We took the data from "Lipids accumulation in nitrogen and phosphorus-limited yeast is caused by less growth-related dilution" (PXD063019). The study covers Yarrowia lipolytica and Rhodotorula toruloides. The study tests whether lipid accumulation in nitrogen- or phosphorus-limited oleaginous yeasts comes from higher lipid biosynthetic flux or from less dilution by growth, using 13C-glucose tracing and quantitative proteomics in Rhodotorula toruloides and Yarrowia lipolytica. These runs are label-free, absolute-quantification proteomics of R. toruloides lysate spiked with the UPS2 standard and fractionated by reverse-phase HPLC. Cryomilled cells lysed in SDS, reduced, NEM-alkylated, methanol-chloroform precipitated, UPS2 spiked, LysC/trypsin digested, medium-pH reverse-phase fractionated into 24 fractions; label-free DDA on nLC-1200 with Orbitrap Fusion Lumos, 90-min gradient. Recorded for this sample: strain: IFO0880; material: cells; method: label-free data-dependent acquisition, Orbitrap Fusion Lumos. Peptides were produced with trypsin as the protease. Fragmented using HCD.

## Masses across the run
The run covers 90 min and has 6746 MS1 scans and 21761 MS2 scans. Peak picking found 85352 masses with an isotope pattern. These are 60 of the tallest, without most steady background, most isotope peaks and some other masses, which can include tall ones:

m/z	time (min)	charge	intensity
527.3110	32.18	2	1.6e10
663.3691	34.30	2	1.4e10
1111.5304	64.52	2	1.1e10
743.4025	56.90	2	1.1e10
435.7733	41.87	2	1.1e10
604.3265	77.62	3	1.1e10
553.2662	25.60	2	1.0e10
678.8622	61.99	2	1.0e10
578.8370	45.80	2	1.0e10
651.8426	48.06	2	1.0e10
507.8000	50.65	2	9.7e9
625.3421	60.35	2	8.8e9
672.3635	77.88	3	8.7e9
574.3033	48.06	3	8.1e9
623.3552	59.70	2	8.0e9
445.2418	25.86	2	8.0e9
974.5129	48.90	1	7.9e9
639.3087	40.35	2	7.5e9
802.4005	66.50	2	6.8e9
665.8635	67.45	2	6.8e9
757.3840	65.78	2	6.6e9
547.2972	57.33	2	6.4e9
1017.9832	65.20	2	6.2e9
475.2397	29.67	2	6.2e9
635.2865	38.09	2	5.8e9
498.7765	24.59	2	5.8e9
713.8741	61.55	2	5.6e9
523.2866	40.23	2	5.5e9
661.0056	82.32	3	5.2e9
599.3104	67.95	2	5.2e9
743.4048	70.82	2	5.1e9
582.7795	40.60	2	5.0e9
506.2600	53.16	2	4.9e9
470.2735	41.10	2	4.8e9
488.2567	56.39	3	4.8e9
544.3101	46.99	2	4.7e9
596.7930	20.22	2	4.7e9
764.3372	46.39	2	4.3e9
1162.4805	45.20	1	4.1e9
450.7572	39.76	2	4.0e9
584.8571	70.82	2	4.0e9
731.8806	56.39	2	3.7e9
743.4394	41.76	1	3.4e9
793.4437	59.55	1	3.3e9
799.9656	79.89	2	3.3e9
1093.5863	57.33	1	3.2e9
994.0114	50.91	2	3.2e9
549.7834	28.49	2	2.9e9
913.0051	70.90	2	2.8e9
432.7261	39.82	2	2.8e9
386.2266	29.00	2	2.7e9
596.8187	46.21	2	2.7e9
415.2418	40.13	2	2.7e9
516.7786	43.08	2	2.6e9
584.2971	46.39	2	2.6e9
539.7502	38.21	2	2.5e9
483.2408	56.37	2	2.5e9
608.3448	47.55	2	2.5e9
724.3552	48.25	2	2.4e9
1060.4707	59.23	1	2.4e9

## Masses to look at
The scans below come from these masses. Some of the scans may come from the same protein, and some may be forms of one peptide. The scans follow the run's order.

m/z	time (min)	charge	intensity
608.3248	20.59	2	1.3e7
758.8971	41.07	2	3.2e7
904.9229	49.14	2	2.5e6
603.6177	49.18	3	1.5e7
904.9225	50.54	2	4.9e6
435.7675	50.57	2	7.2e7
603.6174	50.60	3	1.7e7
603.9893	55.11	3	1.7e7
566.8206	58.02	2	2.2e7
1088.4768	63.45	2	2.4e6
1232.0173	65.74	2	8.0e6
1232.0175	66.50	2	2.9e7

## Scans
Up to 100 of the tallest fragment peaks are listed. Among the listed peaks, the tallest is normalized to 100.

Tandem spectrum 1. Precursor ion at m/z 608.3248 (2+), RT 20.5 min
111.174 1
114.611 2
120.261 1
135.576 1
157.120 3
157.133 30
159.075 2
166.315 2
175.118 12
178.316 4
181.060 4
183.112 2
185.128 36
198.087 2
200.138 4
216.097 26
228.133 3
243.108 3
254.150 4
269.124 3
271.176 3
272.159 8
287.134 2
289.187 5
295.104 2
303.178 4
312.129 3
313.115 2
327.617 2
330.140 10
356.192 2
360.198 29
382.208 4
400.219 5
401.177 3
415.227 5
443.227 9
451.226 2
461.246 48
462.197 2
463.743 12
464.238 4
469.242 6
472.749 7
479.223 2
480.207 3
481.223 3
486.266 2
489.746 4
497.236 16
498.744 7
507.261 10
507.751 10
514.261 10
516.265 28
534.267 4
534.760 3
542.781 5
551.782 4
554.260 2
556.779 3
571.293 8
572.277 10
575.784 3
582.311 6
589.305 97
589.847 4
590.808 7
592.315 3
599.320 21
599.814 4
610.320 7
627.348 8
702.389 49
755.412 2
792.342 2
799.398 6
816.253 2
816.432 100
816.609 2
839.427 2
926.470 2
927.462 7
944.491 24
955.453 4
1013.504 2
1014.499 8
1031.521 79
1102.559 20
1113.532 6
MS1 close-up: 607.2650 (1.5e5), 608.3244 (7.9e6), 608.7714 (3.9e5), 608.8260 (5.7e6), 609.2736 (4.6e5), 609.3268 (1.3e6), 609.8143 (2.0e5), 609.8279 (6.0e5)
Proposed peptide: LASQNIQTGQR
ID confidence: 0.99
From: acetyl-CoA C-acetyltransferase (AAT19DRAFT_8678, A0A2T0AI07)
Matched peaks: y1 = 175.12, y2 = 303.18, y3 = 360.20, y4 = 461.25, y5 = 589.31, y6 = 702.39, y7 = 816.43, y8 = 944.49, y8 2+ = 472.75, y9 = 1031.52, y9 2+ = 516.27, y10 = 1102.56, y10 2+ = 551.78, b2 = 185.13, b3 = 272.16, b4 = 400.22, b5 = 514.26, b6 = 627.35, y5-H2O = 571.29, y5-NH3 = 572.28, y7-NH3 = 799.40, y8-NH3 = 927.46, y8-H2O 2+ = 463.74, y8-NH3 2+ = 464.24, y9-H2O = 1013.50, y9-NH3 = 1014.50, y9-H2O 2+ = 507.26, y9-NH3 2+ = 507.75, y10-H2O 2+ = 542.78, b3-H2O = 254.15, b4-H2O = 382.21, b5-NH3 = 497.24, b6-NH3 = 610.32, b8-NH3 = 839.43, a2 = 157.13, a5 = 486.27, precursor-H2O 2+ = 599.32, precursor-NH3 2+ = 599.81, int. AS = 159.08, int. SQ-H2O = 198.09, int. NI-CO = 200.14, int. SQ = 216.10, int. NI = 228.13, int. QN = 243.11, int. ASQ-H2O = 269.12, int. ASQ = 287.13, int. SQN-H2O = 312.13, int. SQN = 330.14, int. QNI = 356.19, int. ASQN = 401.18, int. SQNI = 443.23

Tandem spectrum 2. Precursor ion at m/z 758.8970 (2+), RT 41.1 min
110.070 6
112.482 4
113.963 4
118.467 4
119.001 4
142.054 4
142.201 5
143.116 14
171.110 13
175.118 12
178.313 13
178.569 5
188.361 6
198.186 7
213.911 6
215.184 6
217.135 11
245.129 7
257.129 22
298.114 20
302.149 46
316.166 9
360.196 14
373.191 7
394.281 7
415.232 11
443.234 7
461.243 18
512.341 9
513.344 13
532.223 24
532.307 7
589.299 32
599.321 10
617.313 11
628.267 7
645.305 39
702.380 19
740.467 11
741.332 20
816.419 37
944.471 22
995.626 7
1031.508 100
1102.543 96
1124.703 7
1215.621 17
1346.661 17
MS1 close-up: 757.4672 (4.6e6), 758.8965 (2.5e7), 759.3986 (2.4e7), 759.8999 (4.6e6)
Compared with scan 1, this peptide measures about 301.14 Da heavier. Shared peaks include that scan's y3, y4, y5, y6, y7, y8, y9 and y10.
Proposed peptide: AVMLASQNIQTGQR
ID confidence: 0.99
From: acetyl-CoA C-acetyltransferase (AAT19DRAFT_8678, A0A2T0AI07)
Matched peaks: y1 = 175.12, y3 = 360.20, y4 = 461.24, y5 = 589.30, y6 = 702.38, y7 = 816.42, y8 = 944.47, y9 = 1031.51, y10 = 1102.54, y11 = 1215.62, y12 = 1346.66, b2 = 171.11, b3 = 302.15, b4 = 415.23, y4-H2O = 443.23, y11-H2O 2+ = 599.32, a2 = 143.12, int. ML-CO = 217.14, int. ML = 245.13, int. MLA = 316.17

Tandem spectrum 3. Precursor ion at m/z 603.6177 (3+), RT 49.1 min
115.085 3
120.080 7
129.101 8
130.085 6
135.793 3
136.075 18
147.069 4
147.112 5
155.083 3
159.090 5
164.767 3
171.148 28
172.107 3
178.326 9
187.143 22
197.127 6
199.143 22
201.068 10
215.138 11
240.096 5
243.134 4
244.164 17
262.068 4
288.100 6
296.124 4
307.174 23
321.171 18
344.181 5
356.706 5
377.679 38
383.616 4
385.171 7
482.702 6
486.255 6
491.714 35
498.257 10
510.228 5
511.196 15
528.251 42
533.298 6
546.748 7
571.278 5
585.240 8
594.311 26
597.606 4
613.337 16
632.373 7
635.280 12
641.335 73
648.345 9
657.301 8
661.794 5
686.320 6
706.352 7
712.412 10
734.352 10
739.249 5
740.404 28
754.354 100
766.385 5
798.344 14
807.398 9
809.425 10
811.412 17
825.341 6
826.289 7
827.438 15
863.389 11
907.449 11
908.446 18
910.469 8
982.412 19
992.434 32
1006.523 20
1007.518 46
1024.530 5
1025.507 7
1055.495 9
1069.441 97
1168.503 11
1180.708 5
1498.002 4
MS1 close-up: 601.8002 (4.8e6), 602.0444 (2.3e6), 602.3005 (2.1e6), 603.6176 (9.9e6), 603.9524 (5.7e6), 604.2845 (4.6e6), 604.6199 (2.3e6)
Proposed peptide: ERQNLVSC(nem)PGC(nem)GAPK
ID confidence: 0.99
From: Large ribosomal subunit protein bL32m (AAT19DRAFT_16642, A0A2T0A3X6)
Matched peaks: y1 = 147.11, y2 = 244.16, y6 = 657.30, y7 = 754.35, y7 2+ = 377.68, y8 = 982.41, y8 2+ = 491.71, y9 = 1069.44, y10 = 1168.50, b4 = 528.25, b5 = 641.34, b5 2+ = 321.17, b6 = 740.40, b7 = 827.44, b8 = 1055.50, y1-H2O = 129.10, y1-NH3 = 130.09, b7-H2O = 809.43, a5 = 613.34, a6 = 712.41, precursor-H2O 3+ = 597.61, int. PG = 155.08, int. PGC(nem)GA = 511.20

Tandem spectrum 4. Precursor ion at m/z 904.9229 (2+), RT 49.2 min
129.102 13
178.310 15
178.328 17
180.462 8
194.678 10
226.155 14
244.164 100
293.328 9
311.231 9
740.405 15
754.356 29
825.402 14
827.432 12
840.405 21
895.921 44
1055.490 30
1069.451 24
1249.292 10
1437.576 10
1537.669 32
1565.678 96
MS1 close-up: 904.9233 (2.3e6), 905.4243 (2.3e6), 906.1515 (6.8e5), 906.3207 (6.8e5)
The same neutral mass as scan 3, in a different charge state and at about the same time. The peaks in common include scan 3's b6, b7, b8, y2, y7 and y9.
Proposed peptide: ERQNLVSC(nem)PGC(nem)GAPK
ID confidence: 0.90
From: Large ribosomal subunit protein bL32m (AAT19DRAFT_16642, A0A2T0A3X6)
Matched peaks: y2 = 244.16, y7 = 754.36, y9 = 1069.45, y14 2+ = 840.41, b6 = 740.41, b7 = 827.43, b8 = 1055.49, b13 = 1565.68, y1-H2O = 129.10, y2-H2O = 226.16, precursor-H2O 2+ = 895.92

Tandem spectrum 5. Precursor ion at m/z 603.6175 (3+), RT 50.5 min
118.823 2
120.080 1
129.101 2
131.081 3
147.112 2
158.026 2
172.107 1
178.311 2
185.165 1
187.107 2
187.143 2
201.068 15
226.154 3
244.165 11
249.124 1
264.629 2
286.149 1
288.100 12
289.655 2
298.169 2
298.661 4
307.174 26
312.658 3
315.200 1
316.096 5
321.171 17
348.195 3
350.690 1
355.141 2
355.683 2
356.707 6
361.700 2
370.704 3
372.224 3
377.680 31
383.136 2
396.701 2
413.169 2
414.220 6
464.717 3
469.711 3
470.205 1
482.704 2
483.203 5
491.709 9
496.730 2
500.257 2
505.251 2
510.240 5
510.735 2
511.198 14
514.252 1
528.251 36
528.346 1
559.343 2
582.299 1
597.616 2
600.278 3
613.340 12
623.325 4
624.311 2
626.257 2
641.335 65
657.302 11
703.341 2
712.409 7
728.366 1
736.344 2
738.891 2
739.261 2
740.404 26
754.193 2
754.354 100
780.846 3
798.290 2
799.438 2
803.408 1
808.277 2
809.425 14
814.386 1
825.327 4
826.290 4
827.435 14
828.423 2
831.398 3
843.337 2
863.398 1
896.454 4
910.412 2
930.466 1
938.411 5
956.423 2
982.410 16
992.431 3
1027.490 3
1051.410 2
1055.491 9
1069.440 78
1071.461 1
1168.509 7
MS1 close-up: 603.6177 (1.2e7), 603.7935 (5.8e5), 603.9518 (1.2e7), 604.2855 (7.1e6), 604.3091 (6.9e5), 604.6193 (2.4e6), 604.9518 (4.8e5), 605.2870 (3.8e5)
The same neutral mass as scan 4, at another charge. The peaks in common include scan 4's b6, b7, b8, y2, y7 and y9.
Proposed peptide: ERQNLVSC(nem)PGC(nem)GAPK
ID confidence: 0.99
From: Large ribosomal subunit protein bL32m (AAT19DRAFT_16642, A0A2T0A3X6)
Matched peaks: y1 = 147.11, y2 = 244.17, y3 = 315.20, y4 = 372.22, y5 = 600.28, y6 = 657.30, y7 = 754.35, y7 2+ = 377.68, y8 = 982.41, y8 2+ = 491.71, y9 = 1069.44, y10 = 1168.51, b2 = 286.15, b4 = 528.25, b4 2+ = 264.63, b5 = 641.34, b5 2+ = 321.17, b6 = 740.40, b6 2+ = 370.70, b7 = 827.44, b7 2+ = 414.22, b8 = 1055.49, y1-H2O = 129.10, y2-H2O = 226.15, y14-H2O 2+ = 831.40, b4-H2O = 510.24, b5-H2O = 623.33, b5-NH3 = 624.31, b5-NH3 2+ = 312.66, b6-H2O 2+ = 361.70, b7-H2O = 809.43, a4 = 500.26, a5 = 613.34, a6 = 712.41, a7 = 799.44, a8 = 1027.49, precursor-H2O 3+ = 597.62, int. VS = 187.11, int. SC(nem)-CO = 288.10, int. SC(nem) = 316.10, int. C(nem)PG = 383.14, int. PGC(nem)GA = 511.20

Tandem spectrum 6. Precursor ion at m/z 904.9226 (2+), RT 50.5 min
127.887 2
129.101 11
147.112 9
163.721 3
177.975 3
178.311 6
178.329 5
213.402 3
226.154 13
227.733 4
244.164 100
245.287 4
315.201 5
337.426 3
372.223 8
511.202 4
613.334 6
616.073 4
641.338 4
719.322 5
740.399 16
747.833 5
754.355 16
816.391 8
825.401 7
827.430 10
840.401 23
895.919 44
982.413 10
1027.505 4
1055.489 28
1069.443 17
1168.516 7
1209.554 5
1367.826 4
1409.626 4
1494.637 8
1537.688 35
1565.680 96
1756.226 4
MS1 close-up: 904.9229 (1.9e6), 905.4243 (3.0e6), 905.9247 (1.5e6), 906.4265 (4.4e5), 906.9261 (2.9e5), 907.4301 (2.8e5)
Same neutral mass as scan 5, in a different charge state and at about the same time. The peaks in common include that scan's y1, y2, y3, y4, y7, y8, y9 and y10.
Proposed peptide: ERQNLVSC(nem)PGC(nem)GAPK
ID confidence: 0.99
From: Large ribosomal subunit protein bL32m (AAT19DRAFT_16642, A0A2T0A3X6)
Matched peaks: y1 = 147.11, y2 = 244.16, y3 = 315.20, y4 = 372.22, y7 = 754.36, y8 = 982.41, y9 = 1069.44, y10 = 1168.52, y14 2+ = 840.40, b5 = 641.34, b6 = 740.40, b7 = 827.43, b8 = 1055.49, b10 = 1209.55, b11 2+ = 719.32, b12 = 1494.64, b12 2+ = 747.83, b13 = 1565.68, y1-H2O = 129.10, y2-H2O = 226.15, a13 = 1537.69, precursor-H2O 2+ = 895.92

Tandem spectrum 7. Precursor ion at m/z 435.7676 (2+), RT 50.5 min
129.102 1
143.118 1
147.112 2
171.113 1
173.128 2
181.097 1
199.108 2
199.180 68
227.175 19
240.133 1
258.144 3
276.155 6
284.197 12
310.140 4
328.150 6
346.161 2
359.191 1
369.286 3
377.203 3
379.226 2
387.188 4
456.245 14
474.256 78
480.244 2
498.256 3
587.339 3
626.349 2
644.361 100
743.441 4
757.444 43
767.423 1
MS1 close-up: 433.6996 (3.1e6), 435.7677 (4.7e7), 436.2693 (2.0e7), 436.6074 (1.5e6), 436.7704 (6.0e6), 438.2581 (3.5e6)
Proposed peptide: ILGIPTEK
ID confidence: 0.99
From: acetyl-CoA C-acetyltransferase (AAT19DRAFT_8678, A0A2T0AI07)
Matched peaks: y1 = 147.11, y2 = 276.16, y3 = 377.20, y4 = 474.26, y5 = 587.34, y6 = 644.36, y7 = 757.44, y7 2+ = 379.23, b2 = 227.18, b3 = 284.20, y1-H2O = 129.10, y2-H2O = 258.14, y3-H2O = 359.19, y4-H2O = 456.25, y6-H2O = 626.35, a2 = 199.18, int. LG-CO = 143.12, int. LG = 171.11, int. PT-H2O = 181.10, int. PT = 199.11, int. PTE-H2O = 310.14, int. PTE = 328.15

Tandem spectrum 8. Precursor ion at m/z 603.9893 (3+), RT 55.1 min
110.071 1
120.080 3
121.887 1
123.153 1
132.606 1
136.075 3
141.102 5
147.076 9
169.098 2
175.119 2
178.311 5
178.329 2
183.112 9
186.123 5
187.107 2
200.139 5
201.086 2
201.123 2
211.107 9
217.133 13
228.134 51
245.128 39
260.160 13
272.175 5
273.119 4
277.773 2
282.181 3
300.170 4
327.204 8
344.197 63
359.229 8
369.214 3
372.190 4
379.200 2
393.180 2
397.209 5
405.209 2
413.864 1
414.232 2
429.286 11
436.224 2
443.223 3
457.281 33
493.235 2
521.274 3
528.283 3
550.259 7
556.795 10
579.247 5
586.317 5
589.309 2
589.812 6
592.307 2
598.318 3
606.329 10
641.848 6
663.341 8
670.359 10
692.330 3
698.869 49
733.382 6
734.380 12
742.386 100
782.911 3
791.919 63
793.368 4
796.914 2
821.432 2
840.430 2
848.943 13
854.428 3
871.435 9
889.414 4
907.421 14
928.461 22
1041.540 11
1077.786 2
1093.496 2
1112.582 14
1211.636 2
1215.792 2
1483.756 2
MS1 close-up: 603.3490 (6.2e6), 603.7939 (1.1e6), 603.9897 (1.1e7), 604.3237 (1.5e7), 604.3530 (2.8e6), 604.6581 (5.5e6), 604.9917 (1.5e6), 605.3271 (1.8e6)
Proposed peptide: LNVSGGAVALGHALGSSGSR
ID confidence: 0.99
From: acetyl-CoA C-acetyltransferase (AAT19DRAFT_8678, A0A2T0AI07)
Matched peaks: y1 = 175.12, y5 = 493.24, y6 = 550.26, y7 = 663.34, y8 = 734.38, y9 = 871.44, y9 2+ = 436.22, y10 = 928.46, y11 = 1041.54, y11 2+ = 521.27, y12 = 1112.58, y12 2+ = 556.80, y13 2+ = 606.33, y14 2+ = 641.85, y15 2+ = 670.36, y16 2+ = 698.87, y17 = 1483.76, y17 2+ = 742.39, y18 2+ = 791.92, y19 2+ = 848.94, b2 = 228.13, b3 = 327.20, b4 = 414.23, b6 = 528.28, y2-NH3 = 245.13, y17-H2O 2+ = 733.38, y18-H2O 2+ = 782.91, y19-NH3 2+ = 840.43, b2-NH3 = 211.11, b4-NH3 = 397.21, a2 = 200.14, precursor-NH3 3+ = 598.32, int. VS-H2O = 169.10, int. VS = 187.11, int. SGGA = 273.12, H immonium = 110.07

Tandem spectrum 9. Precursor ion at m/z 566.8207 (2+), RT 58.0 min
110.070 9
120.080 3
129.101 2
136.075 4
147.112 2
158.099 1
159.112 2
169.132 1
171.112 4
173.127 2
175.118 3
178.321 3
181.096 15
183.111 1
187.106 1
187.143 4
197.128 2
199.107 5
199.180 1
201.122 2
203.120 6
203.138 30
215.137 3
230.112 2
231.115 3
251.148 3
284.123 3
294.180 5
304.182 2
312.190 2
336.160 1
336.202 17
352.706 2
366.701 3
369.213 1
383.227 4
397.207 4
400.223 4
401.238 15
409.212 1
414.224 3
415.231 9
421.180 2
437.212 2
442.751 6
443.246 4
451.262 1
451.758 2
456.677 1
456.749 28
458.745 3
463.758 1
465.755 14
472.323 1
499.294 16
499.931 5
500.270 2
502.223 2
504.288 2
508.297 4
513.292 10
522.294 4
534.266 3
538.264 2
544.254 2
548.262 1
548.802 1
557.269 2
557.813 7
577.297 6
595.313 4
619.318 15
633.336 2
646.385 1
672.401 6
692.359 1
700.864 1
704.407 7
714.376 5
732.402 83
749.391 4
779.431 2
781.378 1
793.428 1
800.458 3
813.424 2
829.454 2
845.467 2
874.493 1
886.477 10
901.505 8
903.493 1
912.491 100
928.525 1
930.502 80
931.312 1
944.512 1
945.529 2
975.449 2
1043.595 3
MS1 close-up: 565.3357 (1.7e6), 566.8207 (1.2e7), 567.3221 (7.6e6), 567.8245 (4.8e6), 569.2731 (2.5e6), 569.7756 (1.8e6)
Proposed peptide: VVHPADLPTLA
ID confidence: 0.99
From: BY PROTMAP: gi|472585471|gb|EMS23025.1| acetyltransferase GNAT family [Rhodosporidium toruloides NP11] gi|647399415|emb|CDR44166.1| RHTO0S09e00760g1_1 [Rhodosporidium toruloides] (FGENESH: predicted gene_11.304, A0A0K3CMN7)
Matched peaks: y2 = 203.14, y3 = 304.18, y4 = 401.24, b3 = 336.20, b5 = 504.29, b6 = 619.32, b7 = 732.40, b7 2+ = 366.70, b8 = 829.45, b8 2+ = 415.23, b9 = 930.50, b9 2+ = 465.76, b10 = 1043.60, b10 2+ = 522.29, y4-H2O = 383.23, y8-H2O = 779.43, y9-H2O 2+ = 458.75, b9-H2O = 912.49, b9-H2O 2+ = 456.75, b10-H2O 2+ = 513.29, a7 = 704.41, precursor-H2O 2+ = 557.81, int. PT-CO = 171.11, int. PT-H2O = 181.10, int. TL-CO = 187.14, int. TL-H2O = 197.13, int. PT = 199.11, int. TL = 215.14, int. PAD = 284.12, int. LPT-H2O = 294.18, int. LPT = 312.19, int. PADL = 397.21, int. HPAD = 421.18, H immonium = 110.07

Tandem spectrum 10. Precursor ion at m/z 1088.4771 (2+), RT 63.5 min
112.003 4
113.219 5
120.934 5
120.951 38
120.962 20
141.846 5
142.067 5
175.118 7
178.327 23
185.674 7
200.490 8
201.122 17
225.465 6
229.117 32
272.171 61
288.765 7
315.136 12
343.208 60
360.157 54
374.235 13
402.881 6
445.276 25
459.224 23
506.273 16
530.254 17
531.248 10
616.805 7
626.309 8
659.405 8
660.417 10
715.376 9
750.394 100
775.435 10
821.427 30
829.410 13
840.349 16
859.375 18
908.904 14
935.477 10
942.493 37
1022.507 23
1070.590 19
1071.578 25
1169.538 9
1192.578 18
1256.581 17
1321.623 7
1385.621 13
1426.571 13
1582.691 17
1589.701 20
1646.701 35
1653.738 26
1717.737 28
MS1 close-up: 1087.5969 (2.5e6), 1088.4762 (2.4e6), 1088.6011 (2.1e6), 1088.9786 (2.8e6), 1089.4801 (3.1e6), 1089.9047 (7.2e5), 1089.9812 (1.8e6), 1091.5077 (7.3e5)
Proposed peptide: DLMVAGGM(ox)ESM(ox)SNAPFYAPR
ID confidence: 0.99
From: acetyl-CoA C-acetyltransferase (AAT19DRAFT_8678, A0A2T0AI07)
Matched peaks: y1 = 175.12, y2 = 272.17, y3 = 343.21, y4 = 506.27, y6 = 750.39, y7 = 821.43, y8 = 935.48, y9 = 1022.51, y10 = 1169.54, y11 = 1256.58, y12 = 1385.62, y14 = 1589.70, y15 = 1646.70, y16 = 1717.74, y16 2+ = 859.38, y17 2+ = 908.90, b2 = 229.12, b3 = 360.16, b4 = 459.22, b5 = 530.25, b14 = 1426.57, y11-CH4SO = 1192.58, y12-CH4SO = 1321.62, y15-CH4SO = 1582.69, y16-CH4SO = 1653.74, a2 = 201.12

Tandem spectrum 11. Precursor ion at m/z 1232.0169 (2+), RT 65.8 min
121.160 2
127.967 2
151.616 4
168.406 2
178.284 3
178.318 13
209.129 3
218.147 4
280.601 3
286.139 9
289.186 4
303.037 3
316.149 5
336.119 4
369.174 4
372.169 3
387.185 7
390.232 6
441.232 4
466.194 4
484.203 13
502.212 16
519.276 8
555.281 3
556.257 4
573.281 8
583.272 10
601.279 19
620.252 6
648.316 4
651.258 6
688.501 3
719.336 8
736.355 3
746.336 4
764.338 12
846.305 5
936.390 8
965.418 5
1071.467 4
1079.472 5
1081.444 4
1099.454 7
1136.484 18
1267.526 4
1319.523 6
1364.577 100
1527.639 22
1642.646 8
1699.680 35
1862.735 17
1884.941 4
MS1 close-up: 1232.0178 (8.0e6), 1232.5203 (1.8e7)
Proposed peptide: DGLTDVYGDYPM(ox)GNC(nem)AEETAAK via the M+2 peak
ID confidence: 0.95
From: acetyl-CoA C-acetyltransferase (AAT19DRAFT_8678, A0A2T0AI07)
Matched peaks: y2 = 218.15, y3 = 289.19, y4 = 390.23, y5 = 519.28, y6 = 648.32, b3 = 286.14, b4 = 387.19, b5 = 502.21, b6 = 601.28, b7 = 764.34, b9 = 936.39, b10 = 1099.45, b4-H2O = 369.17, b5-H2O = 484.20, b6-H2O = 583.27, b7-H2O = 746.34, b10-H2O = 1081.44, a6 = 573.28, int. TDV = 316.15, int. YGD = 336.12

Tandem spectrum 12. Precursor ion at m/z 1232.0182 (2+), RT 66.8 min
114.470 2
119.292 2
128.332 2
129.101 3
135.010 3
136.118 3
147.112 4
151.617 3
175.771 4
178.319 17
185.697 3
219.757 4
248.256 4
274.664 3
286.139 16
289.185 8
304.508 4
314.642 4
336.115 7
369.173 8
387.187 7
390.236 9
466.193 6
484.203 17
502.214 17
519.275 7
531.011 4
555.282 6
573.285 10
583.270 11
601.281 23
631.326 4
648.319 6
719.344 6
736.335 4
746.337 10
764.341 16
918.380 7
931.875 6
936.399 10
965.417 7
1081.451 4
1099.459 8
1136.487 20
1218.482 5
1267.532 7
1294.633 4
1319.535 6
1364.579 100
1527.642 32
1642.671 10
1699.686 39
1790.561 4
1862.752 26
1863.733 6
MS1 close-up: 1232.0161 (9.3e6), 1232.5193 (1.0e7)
Proposed peptide: DGLTDVYGDYPM(ox)GNC(nem)AEETAAK via the M+2 peak
ID confidence: 0.95
From: acetyl-CoA C-acetyltransferase (AAT19DRAFT_8678, A0A2T0AI07)
Matched peaks: y1 = 147.11, y3 = 289.19, y4 = 390.24, y5 = 519.28, y6 = 648.32, y7 = 719.34, b3 = 286.14, b4 = 387.19, b5 = 502.21, b6 = 601.28, b7 = 764.34, b9 = 936.40, b10 = 1099.46, y1-H2O = 129.10, y20-NH3 2+ = 1136.49, b4-H2O = 369.17, b5-H2O = 484.20, b6-H2O = 583.27, b7-H2O = 746.34, b9-H2O = 918.38, b10-H2O = 1081.45, a6 = 573.29

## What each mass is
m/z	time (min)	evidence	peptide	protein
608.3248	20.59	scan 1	LASQNIQTGQR	acetyl-CoA C-acetyltransferase (A0A2T0AI07)
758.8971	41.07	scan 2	AVMLASQNIQTGQR	acetyl-CoA C-acetyltransferase (A0A2T0AI07)
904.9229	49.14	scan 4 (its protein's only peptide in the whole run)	ERQNLVSC(nem)PGC(nem)GAPK	Large ribosomal subunit protein bL32m (A0A2T0A3X6) (rests on one peptide)
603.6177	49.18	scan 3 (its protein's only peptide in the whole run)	ERQNLVSC(nem)PGC(nem)GAPK	Large ribosomal subunit protein bL32m (A0A2T0A3X6) (rests on one peptide)
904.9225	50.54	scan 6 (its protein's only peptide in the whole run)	ERQNLVSC(nem)PGC(nem)GAPK	Large ribosomal subunit protein bL32m (A0A2T0A3X6) (rests on one peptide)
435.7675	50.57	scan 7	ILGIPTEK	acetyl-CoA C-acetyltransferase (A0A2T0AI07)
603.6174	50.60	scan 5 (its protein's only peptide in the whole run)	ERQNLVSC(nem)PGC(nem)GAPK	Large ribosomal subunit protein bL32m (A0A2T0A3X6) (rests on one peptide)
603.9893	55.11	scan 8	LNVSGGAVALGHALGSSGSR	acetyl-CoA C-acetyltransferase (A0A2T0AI07)
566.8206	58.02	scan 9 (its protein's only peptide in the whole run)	VVHPADLPTLA	BY PROTMAP: gi|472585471|gb|EMS23025.1| acetyltransferase GNAT family [Rhodosporidium toruloides NP11] gi|647399415|emb|CDR44166.1| RHTO0S09e00760g1_1 [Rhodosporidium toruloides] (A0A0K3CMN7) (rests on one peptide)
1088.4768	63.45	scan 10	DLMVAGGM(ox)ESM(ox)SNAPFYAPR	acetyl-CoA C-acetyltransferase (A0A2T0AI07)
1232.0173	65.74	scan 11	DGLTDVYGDYPM(ox)GNC(nem)AEETAAK via the M+2 peak	acetyl-CoA C-acetyltransferase (A0A2T0AI07)
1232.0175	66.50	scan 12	DGLTDVYGDYPM(ox)GNC(nem)AEETAAK via the M+2 peak	acetyl-CoA C-acetyltransferase (A0A2T0AI07)

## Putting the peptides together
- Scans 1, 2, 7, 8, 10, 11 and 12: 6 peptides of acetyl-CoA C-acetyltransferase (AAT19DRAFT_8678, A0A2T0AI07). These scans cover residues 161-194, 211-232 and 393-420 of its 454 residues.